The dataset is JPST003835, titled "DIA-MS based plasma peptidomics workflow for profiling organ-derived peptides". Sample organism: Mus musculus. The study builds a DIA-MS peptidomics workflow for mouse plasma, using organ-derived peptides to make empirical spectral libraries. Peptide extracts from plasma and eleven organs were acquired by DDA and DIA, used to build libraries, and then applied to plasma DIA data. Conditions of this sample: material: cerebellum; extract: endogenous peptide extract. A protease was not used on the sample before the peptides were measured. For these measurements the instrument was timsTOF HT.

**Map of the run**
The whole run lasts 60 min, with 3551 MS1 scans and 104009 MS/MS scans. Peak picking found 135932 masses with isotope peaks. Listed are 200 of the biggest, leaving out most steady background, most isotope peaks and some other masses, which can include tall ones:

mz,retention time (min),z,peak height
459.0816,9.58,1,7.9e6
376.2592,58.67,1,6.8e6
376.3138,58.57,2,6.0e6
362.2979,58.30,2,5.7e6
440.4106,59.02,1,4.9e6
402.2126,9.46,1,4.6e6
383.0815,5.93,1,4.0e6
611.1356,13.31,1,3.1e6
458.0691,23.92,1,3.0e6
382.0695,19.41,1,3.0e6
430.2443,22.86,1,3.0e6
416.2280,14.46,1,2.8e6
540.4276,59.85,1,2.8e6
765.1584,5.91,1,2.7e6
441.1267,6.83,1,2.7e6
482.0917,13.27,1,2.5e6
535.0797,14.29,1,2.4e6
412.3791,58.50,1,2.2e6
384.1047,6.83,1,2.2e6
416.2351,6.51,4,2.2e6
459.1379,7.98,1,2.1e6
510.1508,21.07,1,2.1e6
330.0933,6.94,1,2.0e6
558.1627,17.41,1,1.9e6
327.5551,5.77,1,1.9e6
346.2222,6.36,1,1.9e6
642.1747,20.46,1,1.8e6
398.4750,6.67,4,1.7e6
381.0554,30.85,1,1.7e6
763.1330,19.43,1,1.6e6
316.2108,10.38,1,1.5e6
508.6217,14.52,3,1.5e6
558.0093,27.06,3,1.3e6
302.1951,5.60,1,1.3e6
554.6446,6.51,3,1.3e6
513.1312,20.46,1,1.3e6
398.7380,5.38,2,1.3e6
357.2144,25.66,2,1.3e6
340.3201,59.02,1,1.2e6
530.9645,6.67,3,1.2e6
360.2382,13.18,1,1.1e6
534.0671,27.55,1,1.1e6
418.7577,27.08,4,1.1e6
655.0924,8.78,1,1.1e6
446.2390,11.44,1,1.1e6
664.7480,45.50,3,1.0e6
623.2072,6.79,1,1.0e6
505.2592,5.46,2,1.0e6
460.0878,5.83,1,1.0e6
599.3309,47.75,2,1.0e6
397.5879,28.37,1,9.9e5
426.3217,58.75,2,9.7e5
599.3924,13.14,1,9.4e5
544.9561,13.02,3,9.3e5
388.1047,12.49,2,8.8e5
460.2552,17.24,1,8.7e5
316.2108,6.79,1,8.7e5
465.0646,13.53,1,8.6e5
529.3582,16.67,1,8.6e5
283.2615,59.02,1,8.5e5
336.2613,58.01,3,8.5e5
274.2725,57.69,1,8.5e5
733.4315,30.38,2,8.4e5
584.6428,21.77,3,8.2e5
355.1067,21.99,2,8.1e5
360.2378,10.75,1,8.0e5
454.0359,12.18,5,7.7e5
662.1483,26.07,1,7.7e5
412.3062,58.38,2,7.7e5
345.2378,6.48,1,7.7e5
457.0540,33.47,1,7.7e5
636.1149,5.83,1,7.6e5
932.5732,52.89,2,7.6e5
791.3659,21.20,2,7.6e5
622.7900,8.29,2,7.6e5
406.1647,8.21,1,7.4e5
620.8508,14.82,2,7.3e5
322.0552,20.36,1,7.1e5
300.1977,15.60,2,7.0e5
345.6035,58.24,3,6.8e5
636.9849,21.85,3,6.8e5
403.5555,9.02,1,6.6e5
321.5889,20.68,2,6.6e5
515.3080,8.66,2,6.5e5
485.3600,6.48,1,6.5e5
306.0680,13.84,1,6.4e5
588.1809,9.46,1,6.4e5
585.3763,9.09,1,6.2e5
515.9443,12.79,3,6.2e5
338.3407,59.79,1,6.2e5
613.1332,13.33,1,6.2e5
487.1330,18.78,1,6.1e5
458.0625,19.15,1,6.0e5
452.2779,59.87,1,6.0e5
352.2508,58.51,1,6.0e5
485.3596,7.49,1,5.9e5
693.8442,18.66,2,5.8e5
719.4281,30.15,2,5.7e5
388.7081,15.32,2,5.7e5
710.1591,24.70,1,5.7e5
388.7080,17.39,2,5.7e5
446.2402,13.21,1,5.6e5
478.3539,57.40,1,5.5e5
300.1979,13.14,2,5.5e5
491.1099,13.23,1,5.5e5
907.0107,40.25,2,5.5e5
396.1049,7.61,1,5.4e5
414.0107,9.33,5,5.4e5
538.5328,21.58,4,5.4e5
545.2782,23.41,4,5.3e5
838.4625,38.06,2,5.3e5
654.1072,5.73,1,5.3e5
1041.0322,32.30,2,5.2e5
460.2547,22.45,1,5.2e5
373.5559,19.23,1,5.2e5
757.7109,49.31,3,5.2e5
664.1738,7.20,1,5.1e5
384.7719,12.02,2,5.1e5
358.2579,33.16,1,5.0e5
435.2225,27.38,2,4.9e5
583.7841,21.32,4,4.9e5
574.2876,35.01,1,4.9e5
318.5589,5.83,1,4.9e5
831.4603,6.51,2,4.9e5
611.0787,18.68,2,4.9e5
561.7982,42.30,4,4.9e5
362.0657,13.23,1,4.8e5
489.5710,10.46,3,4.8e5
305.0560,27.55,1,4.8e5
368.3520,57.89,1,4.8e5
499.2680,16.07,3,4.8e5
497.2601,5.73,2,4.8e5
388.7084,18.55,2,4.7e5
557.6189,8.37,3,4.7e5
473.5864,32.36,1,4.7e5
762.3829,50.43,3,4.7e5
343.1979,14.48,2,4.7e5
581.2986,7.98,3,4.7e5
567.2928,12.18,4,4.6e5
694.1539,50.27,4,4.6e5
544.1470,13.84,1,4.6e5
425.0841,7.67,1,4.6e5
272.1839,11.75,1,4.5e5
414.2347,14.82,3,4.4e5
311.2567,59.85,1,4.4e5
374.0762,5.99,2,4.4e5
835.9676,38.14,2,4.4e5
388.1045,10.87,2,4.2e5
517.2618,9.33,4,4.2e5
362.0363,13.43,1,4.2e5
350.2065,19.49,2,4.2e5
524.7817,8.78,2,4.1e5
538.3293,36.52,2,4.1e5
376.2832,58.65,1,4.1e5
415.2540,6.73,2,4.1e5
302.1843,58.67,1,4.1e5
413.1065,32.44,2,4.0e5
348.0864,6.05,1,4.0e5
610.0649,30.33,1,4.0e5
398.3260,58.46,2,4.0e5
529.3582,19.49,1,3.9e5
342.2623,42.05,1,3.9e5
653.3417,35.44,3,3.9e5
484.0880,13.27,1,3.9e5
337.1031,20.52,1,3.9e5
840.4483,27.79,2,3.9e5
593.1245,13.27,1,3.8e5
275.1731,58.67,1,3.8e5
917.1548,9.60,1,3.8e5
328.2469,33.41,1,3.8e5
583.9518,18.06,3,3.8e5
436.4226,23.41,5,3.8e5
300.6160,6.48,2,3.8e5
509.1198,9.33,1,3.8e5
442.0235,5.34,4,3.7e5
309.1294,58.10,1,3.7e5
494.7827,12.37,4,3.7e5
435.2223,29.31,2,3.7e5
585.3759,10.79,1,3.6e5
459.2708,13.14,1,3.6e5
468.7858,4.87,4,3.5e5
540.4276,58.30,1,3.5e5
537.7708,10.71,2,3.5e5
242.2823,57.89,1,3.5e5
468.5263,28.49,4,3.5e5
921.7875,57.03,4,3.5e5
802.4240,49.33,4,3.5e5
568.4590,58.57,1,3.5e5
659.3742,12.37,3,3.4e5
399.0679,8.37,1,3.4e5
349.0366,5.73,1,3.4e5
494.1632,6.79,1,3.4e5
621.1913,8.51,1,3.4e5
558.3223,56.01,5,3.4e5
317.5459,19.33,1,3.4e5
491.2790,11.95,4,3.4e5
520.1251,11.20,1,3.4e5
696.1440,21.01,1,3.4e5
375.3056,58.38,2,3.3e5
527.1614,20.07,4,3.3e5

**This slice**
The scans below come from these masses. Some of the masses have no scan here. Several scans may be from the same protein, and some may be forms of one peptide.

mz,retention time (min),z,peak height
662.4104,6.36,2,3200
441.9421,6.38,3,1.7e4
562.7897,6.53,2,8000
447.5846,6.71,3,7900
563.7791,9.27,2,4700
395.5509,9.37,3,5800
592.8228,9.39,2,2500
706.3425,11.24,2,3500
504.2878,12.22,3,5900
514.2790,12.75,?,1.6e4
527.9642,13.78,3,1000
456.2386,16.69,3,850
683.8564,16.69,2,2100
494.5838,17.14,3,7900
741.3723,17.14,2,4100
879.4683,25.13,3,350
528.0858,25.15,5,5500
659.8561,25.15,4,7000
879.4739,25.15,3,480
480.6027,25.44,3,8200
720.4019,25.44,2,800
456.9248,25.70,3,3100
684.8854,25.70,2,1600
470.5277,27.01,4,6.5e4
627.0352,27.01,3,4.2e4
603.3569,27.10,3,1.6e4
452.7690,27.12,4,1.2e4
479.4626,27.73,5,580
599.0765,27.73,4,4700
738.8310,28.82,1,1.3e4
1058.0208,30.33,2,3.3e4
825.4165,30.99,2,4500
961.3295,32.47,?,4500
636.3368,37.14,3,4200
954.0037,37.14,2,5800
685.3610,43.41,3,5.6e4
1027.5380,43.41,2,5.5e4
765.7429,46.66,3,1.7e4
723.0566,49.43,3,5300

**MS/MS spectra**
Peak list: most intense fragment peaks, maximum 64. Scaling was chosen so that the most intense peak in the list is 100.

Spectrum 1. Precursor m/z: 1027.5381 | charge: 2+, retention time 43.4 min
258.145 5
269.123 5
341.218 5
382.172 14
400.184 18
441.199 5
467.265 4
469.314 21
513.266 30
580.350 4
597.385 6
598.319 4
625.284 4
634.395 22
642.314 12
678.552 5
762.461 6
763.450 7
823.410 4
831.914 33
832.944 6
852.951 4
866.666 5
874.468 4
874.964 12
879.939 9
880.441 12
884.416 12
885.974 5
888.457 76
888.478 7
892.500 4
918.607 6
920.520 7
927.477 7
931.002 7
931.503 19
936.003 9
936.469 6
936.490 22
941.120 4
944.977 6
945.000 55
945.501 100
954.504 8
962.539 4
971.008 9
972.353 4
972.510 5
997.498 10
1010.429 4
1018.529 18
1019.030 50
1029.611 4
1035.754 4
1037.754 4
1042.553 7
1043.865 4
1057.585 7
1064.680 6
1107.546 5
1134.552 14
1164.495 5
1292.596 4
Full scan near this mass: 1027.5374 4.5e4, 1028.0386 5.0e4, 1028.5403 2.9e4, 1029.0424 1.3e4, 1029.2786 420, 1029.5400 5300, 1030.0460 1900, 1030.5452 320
First choice: (ac)-AATNLENQLHSAQKNLLF
Probability: 99%
Protein: Coiled-coil domain-containing protein 92 (Ccdc92, Q8VDN4)
Peak assignments:
mz,ion
634.395,y5
762.461,y6
920.520,y8
1057.585,y9
971.008,y17++
400.184,b4
513.266,b5
642.314,b6
884.416,b8
997.498,b9
1134.552,b10
831.914,b15++
888.457,b16++
945.000,b17++
382.172,b4-H2O
625.284,b6-NH3
823.410,b15-NH3++
879.939,b16-NH3++
936.003,b17-H2O++
936.490,b17-NH3++
258.145,a3
1018.529,prec-H2O++
1019.030,prec-NH3++
341.218,internal NLL
469.314,internal KNLL
880.441,b16-NH3++ M+1
945.501,b17++ M+1

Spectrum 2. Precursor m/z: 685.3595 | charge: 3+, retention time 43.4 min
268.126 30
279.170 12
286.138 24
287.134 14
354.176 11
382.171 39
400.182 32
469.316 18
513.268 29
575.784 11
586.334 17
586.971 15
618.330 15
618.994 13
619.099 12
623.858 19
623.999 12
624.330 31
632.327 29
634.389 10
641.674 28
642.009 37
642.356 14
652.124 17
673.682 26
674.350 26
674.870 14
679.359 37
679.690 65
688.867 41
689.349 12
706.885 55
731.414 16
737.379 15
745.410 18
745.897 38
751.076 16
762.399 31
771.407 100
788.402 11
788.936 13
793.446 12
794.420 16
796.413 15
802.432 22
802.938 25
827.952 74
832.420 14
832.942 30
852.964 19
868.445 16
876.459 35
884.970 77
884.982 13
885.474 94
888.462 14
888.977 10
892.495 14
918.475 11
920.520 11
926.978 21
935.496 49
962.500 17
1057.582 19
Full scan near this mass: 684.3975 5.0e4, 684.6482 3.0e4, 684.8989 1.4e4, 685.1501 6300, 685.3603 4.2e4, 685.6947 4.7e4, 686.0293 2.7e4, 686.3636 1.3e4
Same neutral mass as scan 1, at another charge and at about the same time. The peaks in common include scan 1's b4, b5, b16++, y5, y8 and y9.
First choice: (ac)-AATNLENQLHSAQKNLLF
Probability: 99%
Protein: Coiled-coil domain-containing protein 92 (Ccdc92, Q8VDN4)
Peak assignments:
mz,ion
279.170,y2
634.389,y5
920.520,y8
1057.582,y9
706.885,y12++
771.407,y13++
827.952,y14++
884.970,y15++
935.496,y16++
623.999,y16+++
286.138,b3
400.182,b4
513.268,b5
888.462,b16++
762.399,y13-H2O++
876.459,y15-NH3++
926.978,y16-NH3++
962.500,y17-NH3++
268.126,b3-H2O
382.171,b4-H2O
679.359,prec-H2O+++
679.690,prec-NH3+++
287.134,internal ATN
469.316,internal KNLL
885.474,y15++ M+1

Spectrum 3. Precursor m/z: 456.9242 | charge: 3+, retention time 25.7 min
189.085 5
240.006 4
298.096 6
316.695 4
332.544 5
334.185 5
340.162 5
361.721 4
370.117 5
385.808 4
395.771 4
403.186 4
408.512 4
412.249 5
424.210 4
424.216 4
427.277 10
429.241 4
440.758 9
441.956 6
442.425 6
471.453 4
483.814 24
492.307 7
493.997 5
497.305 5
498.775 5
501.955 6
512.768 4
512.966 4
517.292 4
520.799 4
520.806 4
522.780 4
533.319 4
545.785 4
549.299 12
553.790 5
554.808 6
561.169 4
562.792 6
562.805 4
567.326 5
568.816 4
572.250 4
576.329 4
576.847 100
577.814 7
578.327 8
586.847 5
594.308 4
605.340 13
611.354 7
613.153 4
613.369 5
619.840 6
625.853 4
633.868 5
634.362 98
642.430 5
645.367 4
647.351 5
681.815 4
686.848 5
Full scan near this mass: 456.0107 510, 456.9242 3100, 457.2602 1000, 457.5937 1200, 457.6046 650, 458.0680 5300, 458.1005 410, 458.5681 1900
First choice: TDGEPRARLGALL
Probability: 99%
Protein: Cholecystokinin (Cck, P09240)
Peak assignments:
mz,ion
642.430,y6
483.814,y9++
576.847,y11++
634.362,y12++
562.792,b11++
625.853,y12-NH3++
553.790,b11-H2O++
189.085,a2

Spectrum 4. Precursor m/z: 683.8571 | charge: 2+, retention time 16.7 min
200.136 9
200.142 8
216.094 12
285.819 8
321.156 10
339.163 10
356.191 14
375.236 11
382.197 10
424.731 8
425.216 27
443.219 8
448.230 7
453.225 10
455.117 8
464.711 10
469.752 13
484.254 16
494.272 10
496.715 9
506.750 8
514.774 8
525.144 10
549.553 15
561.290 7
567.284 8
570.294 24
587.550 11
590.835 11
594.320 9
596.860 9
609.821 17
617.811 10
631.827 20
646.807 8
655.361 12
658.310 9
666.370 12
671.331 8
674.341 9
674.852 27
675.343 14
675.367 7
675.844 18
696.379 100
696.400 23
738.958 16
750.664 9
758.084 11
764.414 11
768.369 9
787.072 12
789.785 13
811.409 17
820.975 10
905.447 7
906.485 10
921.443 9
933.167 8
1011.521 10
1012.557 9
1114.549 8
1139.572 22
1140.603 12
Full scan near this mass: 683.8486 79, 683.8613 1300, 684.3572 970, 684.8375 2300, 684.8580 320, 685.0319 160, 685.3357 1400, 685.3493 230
First choice: NLQSLDPSHRIS
Probability: 99%
Protein: Cholecystokinin (Cck, P09240)
Peak assignments:
mz,ion
375.236,y3
696.379,y6
811.409,y7
1011.521,y9
1139.572,y10
570.294,y10++
356.191,b3
443.219,b4
671.331,b6
906.485,y8-H2O
561.290,y10-H2O++
339.163,b3-NH3
425.216,b4-H2O
200.142,a2
674.852,prec-H2O++
675.343,prec-NH3++
675.844,prec-NH3++ M+1

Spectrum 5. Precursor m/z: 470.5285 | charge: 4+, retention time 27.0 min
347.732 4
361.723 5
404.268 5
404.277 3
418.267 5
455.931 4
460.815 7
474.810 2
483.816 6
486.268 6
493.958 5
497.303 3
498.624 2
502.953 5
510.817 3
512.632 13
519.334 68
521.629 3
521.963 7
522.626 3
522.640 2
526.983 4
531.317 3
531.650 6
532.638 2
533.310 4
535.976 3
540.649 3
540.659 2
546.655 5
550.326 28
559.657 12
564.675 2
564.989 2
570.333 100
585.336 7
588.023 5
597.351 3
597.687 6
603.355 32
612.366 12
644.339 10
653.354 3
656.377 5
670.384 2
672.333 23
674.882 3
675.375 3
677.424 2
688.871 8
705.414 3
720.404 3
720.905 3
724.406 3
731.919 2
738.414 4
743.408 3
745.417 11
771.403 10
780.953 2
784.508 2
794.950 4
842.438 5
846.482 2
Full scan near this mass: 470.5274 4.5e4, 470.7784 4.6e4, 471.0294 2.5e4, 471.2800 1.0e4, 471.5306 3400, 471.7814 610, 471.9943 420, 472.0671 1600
First choice: AVLRTDGEPRARLGALLA
Probability: 99%
Protein: Cholecystokinin (Cck, P09240)
Peak assignments:
mz,ion
784.508,y8
519.334,y10++
612.366,y12++
720.404,y14++
532.638,y15+++
570.333,y16+++
603.355,y17+++
656.377,b6
842.438,b8
521.963,b15+++
559.657,b16+++
597.351,b17+++
510.817,y10-NH3++
846.482,y16-NH3++
653.354,b12-NH3++
738.414,b14-NH3++
486.268,internal LRTD
597.687,b17+++ M+1
720.905,y14++ M+1

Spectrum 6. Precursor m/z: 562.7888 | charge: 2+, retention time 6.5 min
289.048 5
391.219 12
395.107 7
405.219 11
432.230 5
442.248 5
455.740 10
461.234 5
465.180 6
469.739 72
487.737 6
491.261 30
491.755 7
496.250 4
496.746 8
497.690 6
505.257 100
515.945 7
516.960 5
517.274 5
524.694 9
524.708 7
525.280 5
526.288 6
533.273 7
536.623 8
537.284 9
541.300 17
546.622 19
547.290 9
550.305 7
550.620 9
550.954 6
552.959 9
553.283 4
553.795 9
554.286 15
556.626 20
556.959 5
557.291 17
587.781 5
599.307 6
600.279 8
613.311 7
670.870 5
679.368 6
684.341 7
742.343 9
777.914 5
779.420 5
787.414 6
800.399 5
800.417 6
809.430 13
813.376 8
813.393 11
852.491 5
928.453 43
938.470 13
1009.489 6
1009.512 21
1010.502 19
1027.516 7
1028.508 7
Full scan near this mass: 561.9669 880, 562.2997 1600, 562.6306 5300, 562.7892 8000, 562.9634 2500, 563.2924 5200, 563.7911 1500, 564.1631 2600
First choice: PVEQRAQEAP
Probability: 99%
Protein: Cholecystokinin (Cck, P09240)
Peak assignments:
mz,ion
928.453,y8
1027.516,y9
809.430,b7
405.219,b7++
938.470,b8
469.739,b8++
1009.512,b9
505.257,b9++
1010.502,y9-NH3
461.234,b8-NH3++
496.250,b9-H2O++
496.746,b9-NH3++

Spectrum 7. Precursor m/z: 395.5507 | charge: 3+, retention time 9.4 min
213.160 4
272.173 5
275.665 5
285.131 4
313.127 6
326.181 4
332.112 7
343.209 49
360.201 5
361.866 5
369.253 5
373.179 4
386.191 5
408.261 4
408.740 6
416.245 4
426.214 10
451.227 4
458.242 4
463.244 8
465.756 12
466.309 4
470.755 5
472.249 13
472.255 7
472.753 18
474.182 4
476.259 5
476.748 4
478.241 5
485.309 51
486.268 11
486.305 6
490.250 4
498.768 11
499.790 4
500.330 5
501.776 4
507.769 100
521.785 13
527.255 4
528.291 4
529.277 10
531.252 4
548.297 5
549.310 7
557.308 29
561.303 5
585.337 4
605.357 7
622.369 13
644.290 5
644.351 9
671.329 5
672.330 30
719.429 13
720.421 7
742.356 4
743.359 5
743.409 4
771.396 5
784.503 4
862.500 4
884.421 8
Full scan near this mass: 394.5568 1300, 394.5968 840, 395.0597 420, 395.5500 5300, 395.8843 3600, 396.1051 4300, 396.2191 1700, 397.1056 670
First choice: AVLRTDGEPRA
Probability: 99%
Protein: Cholecystokinin (Cck, P09240)
Peak assignments:
mz,ion
343.209,y3
472.249,y4
529.277,y5
644.290,y6
373.179,y7++
451.227,y8++
507.769,y9++
557.308,y10++
548.297,b10++
326.181,y3-NH3
884.421,y8-NH3
498.768,y9-H2O++
486.268,internal LRTD

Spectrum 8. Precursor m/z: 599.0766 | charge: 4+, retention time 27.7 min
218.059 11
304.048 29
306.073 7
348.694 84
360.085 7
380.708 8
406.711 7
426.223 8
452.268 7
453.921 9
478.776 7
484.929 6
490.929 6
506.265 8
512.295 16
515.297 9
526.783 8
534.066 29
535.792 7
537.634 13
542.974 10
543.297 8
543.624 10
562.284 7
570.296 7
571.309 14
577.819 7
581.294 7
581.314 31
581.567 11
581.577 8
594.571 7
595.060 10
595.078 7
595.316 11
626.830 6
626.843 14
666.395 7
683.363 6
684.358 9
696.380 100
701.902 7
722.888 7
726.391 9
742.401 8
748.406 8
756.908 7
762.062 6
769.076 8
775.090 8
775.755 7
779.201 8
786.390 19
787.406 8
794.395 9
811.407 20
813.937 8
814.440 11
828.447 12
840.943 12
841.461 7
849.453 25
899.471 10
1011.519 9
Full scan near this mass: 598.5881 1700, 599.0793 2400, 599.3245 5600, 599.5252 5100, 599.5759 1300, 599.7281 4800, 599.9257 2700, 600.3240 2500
Compared with scan 4, this peptide measures about 1026.58 Da heavier. The peaks in common include scan 4's y6, y7, y9 and y10++.
First choice: APSGRMSVLKNLQSLDPSHRIS
Probability: 90%
Protein: Cholecystokinin (Cck, P09240)
Peak assignments:
mz,ion
512.295,y4
696.380,y6
348.694,y6++
811.407,y7
1011.519,y9
506.265,y9++
570.296,y10++
626.830,y11++
742.401,y20+++
786.390,b8
899.471,b9
571.309,b11++
849.453,b16++
581.314,y5-H2O
683.363,b13-NH3++
726.391,b14-H2O++
840.943,b16-NH3++
594.571,prec-H2O++++

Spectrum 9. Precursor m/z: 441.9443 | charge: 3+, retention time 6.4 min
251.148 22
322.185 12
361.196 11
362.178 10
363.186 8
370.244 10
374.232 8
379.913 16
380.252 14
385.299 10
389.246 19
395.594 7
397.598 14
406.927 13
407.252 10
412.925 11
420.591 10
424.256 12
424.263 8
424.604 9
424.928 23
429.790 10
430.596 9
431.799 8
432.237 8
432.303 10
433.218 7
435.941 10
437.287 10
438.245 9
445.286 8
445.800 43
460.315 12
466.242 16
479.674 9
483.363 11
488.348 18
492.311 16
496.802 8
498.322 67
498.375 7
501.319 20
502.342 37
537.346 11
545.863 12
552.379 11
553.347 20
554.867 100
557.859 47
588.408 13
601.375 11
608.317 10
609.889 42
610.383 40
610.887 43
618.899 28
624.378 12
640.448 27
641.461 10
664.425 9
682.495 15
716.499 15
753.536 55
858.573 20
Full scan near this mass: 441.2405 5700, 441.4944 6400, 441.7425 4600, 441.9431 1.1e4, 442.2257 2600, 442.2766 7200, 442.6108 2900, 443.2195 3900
First choice: SQLHAAKKKLLS
Probability: 99%
Protein: Coiled-coil domain-containing protein 92 (Ccdc92, Q8VDN4)
Peak assignments:
mz,ion
460.315,y4
588.408,y5
716.499,y6
858.573,y8
429.790,y8++
498.322,y9++
554.867,y10++
370.244,y10+++
618.899,y11++
466.242,b4
608.317,b6
496.802,b9++
553.347,b10++
609.889,b11++
545.863,y10-H2O++
610.383,y11-NH3++
601.375,b11-NH3++
438.245,a4
435.941,prec-H2O+++
322.185,internal LHA
483.363,internal KKLL
498.375,internal KKKL
610.887,y11-NH3++ M+1

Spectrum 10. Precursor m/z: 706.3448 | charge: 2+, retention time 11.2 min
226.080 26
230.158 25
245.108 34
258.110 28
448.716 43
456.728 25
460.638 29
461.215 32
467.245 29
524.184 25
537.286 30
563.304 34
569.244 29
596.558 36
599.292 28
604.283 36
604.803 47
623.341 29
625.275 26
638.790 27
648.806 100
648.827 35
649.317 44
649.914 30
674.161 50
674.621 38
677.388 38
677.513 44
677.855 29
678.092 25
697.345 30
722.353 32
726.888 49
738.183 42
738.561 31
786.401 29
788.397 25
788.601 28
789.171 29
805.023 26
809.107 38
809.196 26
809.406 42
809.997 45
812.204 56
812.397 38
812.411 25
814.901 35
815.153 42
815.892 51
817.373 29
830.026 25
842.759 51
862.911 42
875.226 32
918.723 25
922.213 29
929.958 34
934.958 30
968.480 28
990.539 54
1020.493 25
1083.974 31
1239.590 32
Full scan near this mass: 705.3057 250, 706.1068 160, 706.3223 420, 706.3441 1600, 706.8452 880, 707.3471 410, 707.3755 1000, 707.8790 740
First choice: ATDPVEQRAQEAP
Probability: 90%
Protein: Cholecystokinin (Cck, P09240)
Peak assignments:
mz,ion
1239.590,y11
968.480,b9
648.806,b12++
604.283,b11-H2O++
697.345,prec-H2O++

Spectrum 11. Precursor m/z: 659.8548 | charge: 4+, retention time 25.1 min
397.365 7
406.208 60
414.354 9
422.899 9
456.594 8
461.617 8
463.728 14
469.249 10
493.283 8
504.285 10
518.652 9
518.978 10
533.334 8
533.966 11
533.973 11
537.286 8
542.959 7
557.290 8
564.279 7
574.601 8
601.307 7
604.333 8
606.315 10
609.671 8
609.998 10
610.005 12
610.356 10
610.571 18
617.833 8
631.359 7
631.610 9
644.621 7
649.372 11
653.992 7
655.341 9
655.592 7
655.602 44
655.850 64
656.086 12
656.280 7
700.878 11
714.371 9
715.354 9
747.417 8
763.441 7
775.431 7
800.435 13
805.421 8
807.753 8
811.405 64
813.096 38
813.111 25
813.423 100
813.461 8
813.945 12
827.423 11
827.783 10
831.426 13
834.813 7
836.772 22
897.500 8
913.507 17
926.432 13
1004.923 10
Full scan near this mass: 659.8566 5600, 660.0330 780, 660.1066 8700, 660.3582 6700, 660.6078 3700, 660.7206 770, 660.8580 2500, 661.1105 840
First choice: KAPSGRMSVLKNLQSLDPSHRISD
Probability: 90%
Protein: Cholecystokinin (Cck, P09240)
Peak assignments:
mz,ion
811.405,y7
406.208,y7++
926.432,y8
463.728,y8++
805.421,y14++
537.286,y14+++
813.096,y22+++
836.772,y23+++
504.285,b14+++
913.507,b17++
747.417,b14-NH3++
655.341,prec-H2O++++
655.602,prec-NH3++++
655.592,prec-H2O++++ M+1
655.850,prec-NH3++++ M+1
813.423,y22+++ M+1

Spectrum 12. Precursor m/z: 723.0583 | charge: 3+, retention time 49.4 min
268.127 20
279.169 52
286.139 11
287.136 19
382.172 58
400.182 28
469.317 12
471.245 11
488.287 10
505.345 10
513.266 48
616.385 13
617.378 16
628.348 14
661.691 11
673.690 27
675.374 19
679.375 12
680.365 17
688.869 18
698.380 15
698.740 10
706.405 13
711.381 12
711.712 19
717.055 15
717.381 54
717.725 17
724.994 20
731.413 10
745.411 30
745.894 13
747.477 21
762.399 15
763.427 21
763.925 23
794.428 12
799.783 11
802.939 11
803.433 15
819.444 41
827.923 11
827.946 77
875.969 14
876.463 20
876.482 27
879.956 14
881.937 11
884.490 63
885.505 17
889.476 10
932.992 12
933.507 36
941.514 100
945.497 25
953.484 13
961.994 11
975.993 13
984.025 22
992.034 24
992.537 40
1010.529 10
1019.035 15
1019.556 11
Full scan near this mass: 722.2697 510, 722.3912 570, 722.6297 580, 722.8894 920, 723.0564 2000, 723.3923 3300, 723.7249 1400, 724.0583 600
Compared with scan 1, this peptide measures about 113.09 Da heavier. Recurring here: scan 1's b4 and b5. Shifted by that mass: that scan's y5 to 747.477 (y6 here).
First choice: (ac)-AATNLENQLHSAQKNLLFL
Probability: 99%
Protein: Coiled-coil domain-containing protein 92 (Ccdc92, Q8VDN4)
Peak assignments:
mz,ion
279.169,y2
747.477,y6
706.405,y12++
763.427,y13++
827.946,y14++
884.490,y15++
941.514,y16++
992.034,y17++
661.691,y17+++
286.139,b3
400.182,b4
513.266,b5
875.969,y15-NH3++
932.992,y16-NH3++
1019.035,y18-NH3++
268.127,b3-H2O
382.172,b4-H2O
717.055,prec-H2O+++
717.381,prec-NH3+++
287.136,internal ATN
488.287,internal NLLF
763.925,y13++ M+1
876.463,y15-NH3++ M+1
992.537,y17++ M+1

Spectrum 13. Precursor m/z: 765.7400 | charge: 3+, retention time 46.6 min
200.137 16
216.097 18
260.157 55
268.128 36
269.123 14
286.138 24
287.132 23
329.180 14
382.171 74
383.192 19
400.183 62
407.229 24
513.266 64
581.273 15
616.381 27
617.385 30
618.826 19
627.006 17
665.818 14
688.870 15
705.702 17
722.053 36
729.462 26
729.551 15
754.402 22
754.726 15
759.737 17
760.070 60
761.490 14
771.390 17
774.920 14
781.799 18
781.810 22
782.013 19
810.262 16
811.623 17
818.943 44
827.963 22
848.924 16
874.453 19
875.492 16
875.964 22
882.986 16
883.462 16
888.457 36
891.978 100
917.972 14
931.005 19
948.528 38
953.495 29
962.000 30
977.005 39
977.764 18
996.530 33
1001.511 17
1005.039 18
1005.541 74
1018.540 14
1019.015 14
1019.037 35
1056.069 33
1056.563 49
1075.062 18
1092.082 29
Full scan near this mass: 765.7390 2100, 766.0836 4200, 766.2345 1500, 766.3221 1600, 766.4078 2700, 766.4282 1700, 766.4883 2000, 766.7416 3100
Compared with scan 12, this peptide measures about 128.05 Da heavier. Recurring here: that scan's b3, b4 and b5. Shifted by that mass, divided by the ion's charge: scan 12's y14++ to 891.978 (y15++ here), y15++ to 948.528 (y16++ here), y16++ to 1005.541 (y17++ here), y17++ to 1056.069 (y18++ here).
First choice: (ac)-AATNLENQLHSAQKNLLFLQ
Probability: 90%
Protein: Coiled-coil domain-containing protein 92 (Ccdc92, Q8VDN4)
Peak assignments:
mz,ion
260.157,y2
407.229,y3
891.978,y15++
948.528,y16++
1005.541,y17++
1056.069,y18++
286.138,b3
400.183,b4
513.266,b5
888.457,b16++
1018.540,b18++
1075.062,b19++
616.381,y5-NH3
818.943,y14-NH3++
882.986,y15-H2O++
883.462,y15-NH3++
996.530,y17-H2O++
268.128,b3-H2O
382.171,b4-H2O
759.737,prec-H2O+++
760.070,prec-NH3+++
216.097,internal TN
269.123,internal ATN-H2O
287.132,internal ATN
329.180,internal TNL
1056.563,y18++ M+1

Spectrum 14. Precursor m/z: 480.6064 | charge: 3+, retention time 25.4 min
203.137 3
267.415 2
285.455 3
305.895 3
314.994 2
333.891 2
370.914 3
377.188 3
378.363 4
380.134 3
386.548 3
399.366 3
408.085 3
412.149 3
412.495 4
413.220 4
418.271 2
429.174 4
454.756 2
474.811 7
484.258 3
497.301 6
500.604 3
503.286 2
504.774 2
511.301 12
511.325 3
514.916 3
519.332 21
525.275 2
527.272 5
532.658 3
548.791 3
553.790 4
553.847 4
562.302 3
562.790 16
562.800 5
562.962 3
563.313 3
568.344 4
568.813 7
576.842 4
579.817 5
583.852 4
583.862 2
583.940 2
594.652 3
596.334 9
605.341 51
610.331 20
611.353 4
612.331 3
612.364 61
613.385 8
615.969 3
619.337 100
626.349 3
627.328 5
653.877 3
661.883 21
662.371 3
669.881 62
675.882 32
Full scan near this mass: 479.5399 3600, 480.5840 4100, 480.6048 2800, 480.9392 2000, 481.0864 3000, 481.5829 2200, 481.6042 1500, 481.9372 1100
Against scan 3, the neutral mass is about 71.05 Da heavier. The peaks in common include that scan's b11++. Shifted by that mass, divided by the ion's charge: scan 3's y9++ to 519.332 (y10++ here), y11++ to 612.364 (y12++ here), y12++ to 669.881 (y13++ here).
First choice: TDGEPRARLGALLA
Probability: 99%
Protein: Cholecystokinin (Cck, P09240)
Peak assignments:
mz,ion
203.137,y2
519.332,y10++
583.852,y11++
612.364,y12++
669.881,y13++
527.272,b10++
562.790,b11++
619.337,b12++
675.882,b13++
553.790,b11-H2O++
610.331,b12-H2O++

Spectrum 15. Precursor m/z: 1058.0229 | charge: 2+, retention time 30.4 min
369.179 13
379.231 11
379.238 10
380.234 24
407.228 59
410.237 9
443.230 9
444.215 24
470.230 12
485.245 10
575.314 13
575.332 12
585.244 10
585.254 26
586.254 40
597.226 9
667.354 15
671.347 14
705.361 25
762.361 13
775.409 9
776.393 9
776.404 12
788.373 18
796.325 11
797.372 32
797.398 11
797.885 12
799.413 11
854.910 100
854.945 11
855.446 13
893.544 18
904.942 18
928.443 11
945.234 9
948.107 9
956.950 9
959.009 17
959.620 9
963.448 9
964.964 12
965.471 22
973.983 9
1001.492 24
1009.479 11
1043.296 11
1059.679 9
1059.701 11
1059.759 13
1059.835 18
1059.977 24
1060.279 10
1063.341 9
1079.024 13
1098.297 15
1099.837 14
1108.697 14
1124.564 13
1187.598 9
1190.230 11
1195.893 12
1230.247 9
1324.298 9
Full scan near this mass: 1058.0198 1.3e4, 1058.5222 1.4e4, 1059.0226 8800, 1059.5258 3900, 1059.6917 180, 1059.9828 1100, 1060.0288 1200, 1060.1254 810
First choice: (pyro)-QPVVPAEATDPVEQRAQEAP
Probability: 90%
Protein: Cholecystokinin (Cck, P09240)
Peak assignments:
mz,ion
444.215,y4
671.347,y6
799.413,y7
928.443,y8
1124.564,y10
854.910,y16++
407.228,b4
575.314,b6
775.409,b8
1187.598,b12
964.964,b18++
762.361,y14-NH3++
797.372,y15-H2O++
797.885,y15-NH3++
379.231,a4
369.179,internal PAEA
485.245,internal EQRA
585.254,internal PAEATD
965.471,b18++ M+1

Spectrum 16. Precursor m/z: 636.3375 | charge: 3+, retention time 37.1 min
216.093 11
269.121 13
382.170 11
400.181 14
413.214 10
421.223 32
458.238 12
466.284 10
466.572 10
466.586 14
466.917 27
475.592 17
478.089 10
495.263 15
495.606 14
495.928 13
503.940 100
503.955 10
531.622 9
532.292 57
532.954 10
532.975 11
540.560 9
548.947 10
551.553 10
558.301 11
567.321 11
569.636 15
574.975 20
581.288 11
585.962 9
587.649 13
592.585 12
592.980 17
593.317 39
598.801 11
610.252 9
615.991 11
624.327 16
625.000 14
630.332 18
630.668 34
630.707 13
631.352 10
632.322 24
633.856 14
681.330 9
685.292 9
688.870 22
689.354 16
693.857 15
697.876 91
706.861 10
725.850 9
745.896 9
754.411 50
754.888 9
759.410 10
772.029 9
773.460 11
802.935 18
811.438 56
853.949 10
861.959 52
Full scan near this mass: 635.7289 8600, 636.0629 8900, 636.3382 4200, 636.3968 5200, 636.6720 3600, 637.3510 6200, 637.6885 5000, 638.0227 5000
Compared with scan 2, the neutral mass is about 147.07 Da lighter. Shared peaks include that scan's b4. Moved by the same mass, divided by the ion's charge: that scan's y8 to 773.460 (y7 here), y13++ to 697.876 (y12++ here), y14++ to 754.411 (y13++ here), y15++ to 811.438 (y14++ here), y16++ to 861.959 (y15++ here).
First choice: (ac)-AATNLENQLHSAQKNLL
Probability: 90%
Protein: Coiled-coil domain-containing protein 92 (Ccdc92, Q8VDN4)
Peak assignments:
mz,ion
773.460,y7
697.876,y12++
754.411,y13++
811.438,y14++
861.959,y15++
574.975,y15+++
400.181,b4
567.321,y10-H2O++
688.870,y12-H2O++
689.354,y12-NH3++
745.896,y13-NH3++
802.935,y14-NH3++
382.170,b4-H2O
495.263,b5-H2O
630.332,prec-H2O+++
630.668,prec-NH3+++

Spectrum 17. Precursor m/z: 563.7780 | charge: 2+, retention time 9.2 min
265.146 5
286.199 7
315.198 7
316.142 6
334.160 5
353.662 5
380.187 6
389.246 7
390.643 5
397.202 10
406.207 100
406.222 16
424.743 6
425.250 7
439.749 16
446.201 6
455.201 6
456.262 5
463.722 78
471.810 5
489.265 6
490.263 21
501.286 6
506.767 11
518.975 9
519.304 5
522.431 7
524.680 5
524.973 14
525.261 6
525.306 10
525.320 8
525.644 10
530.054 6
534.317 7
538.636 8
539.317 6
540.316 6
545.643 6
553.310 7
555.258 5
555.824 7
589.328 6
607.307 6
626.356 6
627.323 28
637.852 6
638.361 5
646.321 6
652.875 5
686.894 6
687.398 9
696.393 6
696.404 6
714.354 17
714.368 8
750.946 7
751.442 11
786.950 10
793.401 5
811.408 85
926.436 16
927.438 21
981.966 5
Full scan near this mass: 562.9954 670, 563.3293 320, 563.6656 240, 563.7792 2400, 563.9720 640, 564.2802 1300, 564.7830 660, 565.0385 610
Compared with scan 11, the neutral mass is about 1509.85 Da lighter. Shared peaks include that scan's y7, y7++, y8 and y8++.
First choice: SLDPSHRISD
Probability: 99%
Protein: Cholecystokinin (Cck, P09240)
Peak assignments:
mz,ion
334.160,y3
490.263,y4
627.323,y5
714.354,y6
811.408,y7
406.207,y7++
926.436,y8
463.722,y8++
793.401,b7
397.202,b7++

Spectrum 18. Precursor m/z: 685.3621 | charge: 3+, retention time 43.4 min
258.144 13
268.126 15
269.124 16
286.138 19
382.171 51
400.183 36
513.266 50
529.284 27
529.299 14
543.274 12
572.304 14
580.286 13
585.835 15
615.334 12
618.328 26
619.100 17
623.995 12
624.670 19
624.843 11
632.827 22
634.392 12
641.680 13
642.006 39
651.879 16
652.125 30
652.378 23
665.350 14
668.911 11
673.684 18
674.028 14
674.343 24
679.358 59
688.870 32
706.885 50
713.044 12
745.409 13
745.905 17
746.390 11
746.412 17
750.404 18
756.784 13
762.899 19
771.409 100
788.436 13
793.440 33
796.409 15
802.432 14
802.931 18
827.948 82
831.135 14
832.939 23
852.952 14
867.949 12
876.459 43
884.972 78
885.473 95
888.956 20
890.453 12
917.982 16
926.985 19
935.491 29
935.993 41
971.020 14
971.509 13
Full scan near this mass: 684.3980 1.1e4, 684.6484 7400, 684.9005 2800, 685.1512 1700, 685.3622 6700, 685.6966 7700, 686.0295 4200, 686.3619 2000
The same neutral mass as scan 1, at another charge and at about the same time. The peaks in common include scan 1's b4, b5, y5 and y17++.
First choice: (ac)-AATNLENQLHSAQKNLLF
Probability: 99%
Protein: Coiled-coil domain-containing protein 92 (Ccdc92, Q8VDN4)
Peak assignments:
mz,ion
634.392,y5
585.835,y10++
706.885,y12++
771.409,y13++
827.948,y14++
884.972,y15++
935.491,y16++
623.995,y16+++
971.020,y17++
286.138,b3
400.183,b4
513.266,b5
762.899,y13-NH3++
876.459,y15-NH3++
926.985,y16-NH3++
268.126,b3-H2O
382.171,b4-H2O
935.993,b17-H2O++
258.144,a3
679.358,prec-H2O+++
885.473,y15++ M+1

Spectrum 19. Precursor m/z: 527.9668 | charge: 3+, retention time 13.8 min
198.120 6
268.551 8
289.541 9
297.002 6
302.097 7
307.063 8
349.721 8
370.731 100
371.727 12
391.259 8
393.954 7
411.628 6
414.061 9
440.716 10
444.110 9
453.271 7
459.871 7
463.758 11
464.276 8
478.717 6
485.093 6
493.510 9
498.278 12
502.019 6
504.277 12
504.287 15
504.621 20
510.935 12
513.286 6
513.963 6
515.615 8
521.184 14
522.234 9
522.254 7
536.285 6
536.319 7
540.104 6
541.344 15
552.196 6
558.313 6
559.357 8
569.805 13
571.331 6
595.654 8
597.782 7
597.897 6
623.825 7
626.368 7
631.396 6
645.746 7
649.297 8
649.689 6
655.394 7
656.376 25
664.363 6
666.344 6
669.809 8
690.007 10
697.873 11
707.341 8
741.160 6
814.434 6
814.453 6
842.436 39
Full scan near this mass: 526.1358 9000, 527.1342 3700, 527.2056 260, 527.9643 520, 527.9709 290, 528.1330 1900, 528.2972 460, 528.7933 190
Against scan 5, this peptide measures about 297.21 Da lighter. Shared peaks include that scan's b6 and b8. Moved by the same mass, divided by the ion's charge: scan 5's y10++ to 370.731 (y7++ here), y12++ to 463.758 (y9++ here), y17+++ to 504.287 (y14+++ here).
First choice: AVLRTDGEPRARLGA
Probability: 60%
Protein: Cholecystokinin (Cck, P09240), if the peptide is right
Peak assignments:
mz,ion
370.731,y7++
463.758,y9++
504.287,y14+++
541.344,b5
656.376,b6
842.436,b8
626.368,y6-NH3
697.873,y13-NH3++
302.097,internal DGE
504.621,y14+++ M+1

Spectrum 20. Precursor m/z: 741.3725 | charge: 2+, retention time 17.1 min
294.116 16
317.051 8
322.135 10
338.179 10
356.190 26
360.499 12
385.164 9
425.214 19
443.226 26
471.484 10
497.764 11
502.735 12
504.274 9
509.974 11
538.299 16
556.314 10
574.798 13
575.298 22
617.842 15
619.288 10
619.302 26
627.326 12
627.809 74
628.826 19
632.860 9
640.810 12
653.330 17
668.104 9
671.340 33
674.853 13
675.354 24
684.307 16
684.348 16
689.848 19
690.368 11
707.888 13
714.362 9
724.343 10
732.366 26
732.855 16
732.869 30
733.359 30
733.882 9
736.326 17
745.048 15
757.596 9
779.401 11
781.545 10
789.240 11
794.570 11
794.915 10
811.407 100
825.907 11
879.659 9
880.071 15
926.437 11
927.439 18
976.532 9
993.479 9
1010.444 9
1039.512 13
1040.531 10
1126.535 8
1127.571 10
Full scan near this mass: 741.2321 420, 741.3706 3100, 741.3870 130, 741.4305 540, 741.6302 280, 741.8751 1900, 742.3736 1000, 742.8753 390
Compared with scan 4, this peptide measures about 115.03 Da heavier. Recurring here: that scan's b3, b4 and b6. Shifted by that mass, divided by the ion's charge: that scan's y6 to 811.407 (y7 here), y7 to 926.437 (y8 here), y9 to 1126.535 (y10 here), y10++ to 627.809 (y11++ here).
First choice: NLQSLDPSHRISD
Probability: 99%
Protein: Cholecystokinin (Cck, P09240)
Peak assignments:
mz,ion
627.326,y5
714.362,y6
811.407,y7
926.437,y8
1039.512,y9
1126.535,y10
627.809,y11++
684.348,y12++
356.190,b3
443.226,b4
556.314,b5
671.340,b6
574.798,b10++
674.853,b12++
619.288,y11-NH3++
675.354,y12-H2O++
338.179,b3-H2O
425.214,b4-H2O
538.299,b5-H2O
653.330,b6-H2O
732.366,prec-H2O++
732.855,prec-NH3++
732.869,prec-H2O++ M+1

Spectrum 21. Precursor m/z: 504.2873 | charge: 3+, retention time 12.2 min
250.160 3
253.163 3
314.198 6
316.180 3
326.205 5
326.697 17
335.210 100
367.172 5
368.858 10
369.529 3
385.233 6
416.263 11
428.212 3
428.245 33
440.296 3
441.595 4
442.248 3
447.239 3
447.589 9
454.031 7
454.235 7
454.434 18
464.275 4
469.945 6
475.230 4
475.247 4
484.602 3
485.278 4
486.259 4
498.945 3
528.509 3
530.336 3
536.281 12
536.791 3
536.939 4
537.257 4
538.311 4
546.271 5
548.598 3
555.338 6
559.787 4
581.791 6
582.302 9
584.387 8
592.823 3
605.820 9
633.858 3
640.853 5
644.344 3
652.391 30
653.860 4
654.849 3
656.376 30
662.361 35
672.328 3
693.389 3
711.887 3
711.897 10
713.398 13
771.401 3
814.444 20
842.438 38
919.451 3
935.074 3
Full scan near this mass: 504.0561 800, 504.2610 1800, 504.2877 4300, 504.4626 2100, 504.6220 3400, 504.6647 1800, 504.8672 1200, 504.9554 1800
Compared with scan 5, this peptide measures about 368.24 Da lighter. The peaks in common include that scan's b6 and b8. Moved by the same mass, divided by the ion's charge: that scan's y8 to 416.263 (y4 here), y10++ to 335.210 (y6++ here), y12++ to 428.245 (y8++ here), y14++ to 536.281 (y10++ here), y16+++ to 447.589 (y12+++ here).
First choice: AVLRTDGEPRARLG
Probability: 90%
Protein: Cholecystokinin (Cck, P09240)
Peak assignments:
mz,ion
416.263,y4
335.210,y6++
428.245,y8++
536.281,y10++
447.589,y12+++
440.296,b4
656.376,b6
713.398,b7
842.438,b8
555.338,y5-NH3
652.391,y6-NH3
326.697,y6-NH3++
605.820,y11-NH3++
662.361,y12-NH3++
711.897,y13-NH3++
814.444,a8

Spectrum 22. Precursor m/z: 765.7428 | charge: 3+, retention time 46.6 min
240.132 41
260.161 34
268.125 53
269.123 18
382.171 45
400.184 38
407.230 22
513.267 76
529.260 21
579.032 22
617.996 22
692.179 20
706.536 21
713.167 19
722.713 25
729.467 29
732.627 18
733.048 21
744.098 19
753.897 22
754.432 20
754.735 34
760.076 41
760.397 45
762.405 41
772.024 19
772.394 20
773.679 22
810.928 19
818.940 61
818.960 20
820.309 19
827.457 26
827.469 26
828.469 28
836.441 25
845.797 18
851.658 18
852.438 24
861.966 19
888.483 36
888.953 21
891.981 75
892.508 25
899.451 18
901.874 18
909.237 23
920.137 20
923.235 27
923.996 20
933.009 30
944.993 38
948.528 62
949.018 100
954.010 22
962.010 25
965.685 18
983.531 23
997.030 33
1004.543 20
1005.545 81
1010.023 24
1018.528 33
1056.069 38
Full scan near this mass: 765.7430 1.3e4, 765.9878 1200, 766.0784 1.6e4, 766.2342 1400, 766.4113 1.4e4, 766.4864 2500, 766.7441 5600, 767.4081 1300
The same precursor as scan 13 and at about the same time. The peaks in common include scan 13's b5, b18++, y2, y3, y15++, y16++, y17++ and y18++.
First choice: (ac)-AATNLENQLHSAQKNLLFLQ
Probability: 90%
Protein: Coiled-coil domain-containing protein 92 (Ccdc92, Q8VDN4)
Peak assignments:
mz,ion
260.161,y2
407.230,y3
827.457,y14++
891.981,y15++
948.528,y16++
1005.545,y17++
1056.069,y18++
400.184,b4
513.267,b5
944.993,b17++
1018.528,b18++
818.940,y14-NH3++
997.030,y17-NH3++
382.171,b4-H2O
1010.023,b18-NH3++

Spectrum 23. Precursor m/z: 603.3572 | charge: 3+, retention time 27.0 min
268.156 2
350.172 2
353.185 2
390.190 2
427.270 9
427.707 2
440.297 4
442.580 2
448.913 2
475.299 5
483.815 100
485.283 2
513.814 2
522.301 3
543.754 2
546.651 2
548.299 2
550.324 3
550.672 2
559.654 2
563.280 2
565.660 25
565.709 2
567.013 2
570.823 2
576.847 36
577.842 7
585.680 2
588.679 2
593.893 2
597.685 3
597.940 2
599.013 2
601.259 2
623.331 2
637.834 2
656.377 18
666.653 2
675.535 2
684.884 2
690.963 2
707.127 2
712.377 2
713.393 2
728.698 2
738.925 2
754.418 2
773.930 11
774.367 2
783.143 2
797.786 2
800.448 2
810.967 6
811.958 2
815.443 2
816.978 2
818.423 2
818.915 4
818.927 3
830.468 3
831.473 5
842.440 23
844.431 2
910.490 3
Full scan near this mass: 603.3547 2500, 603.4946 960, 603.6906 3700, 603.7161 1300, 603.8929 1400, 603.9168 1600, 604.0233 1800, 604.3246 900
Against scan 5, this peptide measures about 71.04 Da lighter. Recurring here: that scan's b6 and b8. Shifted by that mass, divided by the ion's charge: scan 5's y10++ to 483.815 (y9++ here), y12++ to 576.847 (y11++ here), y14++ to 684.884 (y13++ here), y16+++ to 546.651 (y15+++ here).
First choice: AVLRTDGEPRARLGALL
Probability: 90%
Protein: Cholecystokinin (Cck, P09240)
Peak assignments:
mz,ion
483.815,y9++
576.847,y11++
684.884,y13++
546.651,y15+++
440.297,b4
656.377,b6
713.393,b7
842.440,b8
548.299,b10++
475.299,y9-NH3++
754.418,y14-NH3++
810.967,y15-NH3++
773.930,b15-NH3++
830.468,b16-NH3++
597.685,prec-NH3+++

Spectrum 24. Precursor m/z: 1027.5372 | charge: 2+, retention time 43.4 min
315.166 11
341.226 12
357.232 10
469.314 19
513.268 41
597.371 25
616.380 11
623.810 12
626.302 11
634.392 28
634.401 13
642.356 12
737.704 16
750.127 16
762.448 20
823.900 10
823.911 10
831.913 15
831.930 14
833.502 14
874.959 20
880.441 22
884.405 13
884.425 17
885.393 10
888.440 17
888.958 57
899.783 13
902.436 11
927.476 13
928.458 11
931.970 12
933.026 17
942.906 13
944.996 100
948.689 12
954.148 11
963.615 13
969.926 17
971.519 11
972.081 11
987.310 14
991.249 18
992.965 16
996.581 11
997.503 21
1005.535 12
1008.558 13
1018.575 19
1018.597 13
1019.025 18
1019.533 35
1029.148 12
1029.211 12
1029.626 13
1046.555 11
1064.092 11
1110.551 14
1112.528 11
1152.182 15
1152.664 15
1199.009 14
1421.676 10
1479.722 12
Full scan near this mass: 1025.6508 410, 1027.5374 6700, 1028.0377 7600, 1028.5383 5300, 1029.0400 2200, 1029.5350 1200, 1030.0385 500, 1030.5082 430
Same precursor as scan 1 and at about the same time. Shared peaks include that scan's b5, b8, b9, b15++, b16++, b17++, y5 and y6.
First choice: (ac)-AATNLENQLHSAQKNLLF
Probability: 99%
Protein: Coiled-coil domain-containing protein 92 (Ccdc92, Q8VDN4)
Peak assignments:
mz,ion
634.392,y5
762.448,y6
833.502,y7
513.268,b5
884.405,b8
997.503,b9
831.913,b15++
888.440,b16++
944.996,b17++
1152.664,y10-H2O
1019.025,prec-NH3++
469.314,internal KNLL
1019.533,prec-NH3++ M+1

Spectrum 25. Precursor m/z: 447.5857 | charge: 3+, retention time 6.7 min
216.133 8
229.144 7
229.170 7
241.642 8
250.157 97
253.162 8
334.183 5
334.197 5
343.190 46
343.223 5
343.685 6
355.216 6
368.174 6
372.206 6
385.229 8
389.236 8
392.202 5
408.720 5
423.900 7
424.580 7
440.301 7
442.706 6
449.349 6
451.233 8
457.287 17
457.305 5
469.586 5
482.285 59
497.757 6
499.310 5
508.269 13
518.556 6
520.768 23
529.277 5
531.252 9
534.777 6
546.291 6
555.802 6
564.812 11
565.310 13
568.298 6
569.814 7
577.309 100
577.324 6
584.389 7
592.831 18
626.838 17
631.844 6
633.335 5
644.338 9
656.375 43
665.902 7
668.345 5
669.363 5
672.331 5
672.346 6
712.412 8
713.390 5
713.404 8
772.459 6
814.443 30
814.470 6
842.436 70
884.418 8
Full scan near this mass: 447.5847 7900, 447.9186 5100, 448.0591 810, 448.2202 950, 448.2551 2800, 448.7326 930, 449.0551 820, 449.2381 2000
Against scan 7, the neutral mass is about 156.10 Da heavier. Shifted by that mass, divided by the ion's charge: that scan's y3 to 499.310 (y4 here), y7++ to 451.233 (y8++ here), y8++ to 529.277 (y9++ here).
First choice: AVLRTDGEPRAR
Probability: 90%
Protein: Cholecystokinin (Cck, P09240)
Peak assignments:
mz,ion
499.310,y4
250.157,y4++
343.190,y6++
451.233,y8++
529.277,y9++
440.301,b4
656.375,b6
713.390,b7
842.436,b8
385.229,y3-NH3
482.285,y4-NH3
241.642,y4-NH3++
668.345,y6-NH3
334.183,y6-H2O++
884.418,y8-NH3
520.768,y9-NH3++
577.309,y10-NH3++
626.838,y11-NH3++
814.443,a8

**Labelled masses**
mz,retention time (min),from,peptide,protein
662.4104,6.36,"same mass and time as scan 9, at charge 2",SQLHAAKKKLLS,Ccdc92
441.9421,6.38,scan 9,SQLHAAKKKLLS,Ccdc92
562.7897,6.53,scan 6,PVEQRAQEAP,Cck
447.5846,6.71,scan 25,AVLRTDGEPRAR,Cck
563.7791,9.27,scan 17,SLDPSHRISD,Cck
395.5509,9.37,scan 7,AVLRTDGEPRA,Cck
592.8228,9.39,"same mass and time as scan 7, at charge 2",AVLRTDGEPRA,Cck
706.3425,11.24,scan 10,ATDPVEQRAQEAP,Cck
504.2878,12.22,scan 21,AVLRTDGEPRARLG,Cck
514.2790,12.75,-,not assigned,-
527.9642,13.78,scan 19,AVLRTDGEPRARLGA (uncertain),"Cck, if the peptide is right"
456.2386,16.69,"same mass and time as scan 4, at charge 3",NLQSLDPSHRIS,Cck
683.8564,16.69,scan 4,NLQSLDPSHRIS,Cck
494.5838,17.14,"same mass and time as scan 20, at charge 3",NLQSLDPSHRISD,Cck
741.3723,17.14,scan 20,NLQSLDPSHRISD,Cck
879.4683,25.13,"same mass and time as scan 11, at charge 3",KAPSGRMSVLKNLQSLDPSHRISD,Cck
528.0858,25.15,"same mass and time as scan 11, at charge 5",KAPSGRMSVLKNLQSLDPSHRISD,Cck
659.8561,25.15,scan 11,KAPSGRMSVLKNLQSLDPSHRISD,Cck
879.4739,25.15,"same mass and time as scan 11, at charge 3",KAPSGRMSVLKNLQSLDPSHRISD,Cck
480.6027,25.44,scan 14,TDGEPRARLGALLA,Cck
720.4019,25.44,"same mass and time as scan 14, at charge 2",TDGEPRARLGALLA,Cck
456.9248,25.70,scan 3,TDGEPRARLGALL,Cck
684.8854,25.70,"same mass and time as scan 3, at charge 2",TDGEPRARLGALL,Cck
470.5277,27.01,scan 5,AVLRTDGEPRARLGALLA,Cck
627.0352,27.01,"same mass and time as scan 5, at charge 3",AVLRTDGEPRARLGALLA,Cck
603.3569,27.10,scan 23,AVLRTDGEPRARLGALL,Cck
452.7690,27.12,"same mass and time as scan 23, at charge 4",AVLRTDGEPRARLGALL,Cck
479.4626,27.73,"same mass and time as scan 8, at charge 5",APSGRMSVLKNLQSLDPSHRIS,Cck
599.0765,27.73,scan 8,APSGRMSVLKNLQSLDPSHRIS,Cck
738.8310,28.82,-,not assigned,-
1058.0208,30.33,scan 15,(pyro)-QPVVPAEATDPVEQRAQEAP,Cck
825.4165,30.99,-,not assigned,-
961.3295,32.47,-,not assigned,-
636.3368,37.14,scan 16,(ac)-AATNLENQLHSAQKNLL,Ccdc92
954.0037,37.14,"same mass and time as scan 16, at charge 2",(ac)-AATNLENQLHSAQKNLL,Ccdc92
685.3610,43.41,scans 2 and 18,(ac)-AATNLENQLHSAQKNLLF,Ccdc92
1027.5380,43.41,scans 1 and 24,(ac)-AATNLENQLHSAQKNLLF,Ccdc92
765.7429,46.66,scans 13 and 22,(ac)-AATNLENQLHSAQKNLLFLQ,Ccdc92
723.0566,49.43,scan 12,(ac)-AATNLENQLHSAQKNLLFL,Ccdc92

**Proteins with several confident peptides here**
- Scans 1, 2, 9, 12, 13, 16, 18, 22 and 24: 5 peptides of Coiled-coil domain-containing protein 92 (Ccdc92, Q8VDN4). These scans cover residues 2-21 and 143-154 of its 314 residues.
- Scans 3, 4, 5, 6, 7, 8, 10, 11, 14, 15, 17, 20, 21, 23 and 25: 15 peptides of Cholecystokinin (Cck, P09240). These scans cover residues 21-40, 46-63 and 71-94 of its 115 residues. Scan 19 may belong here too.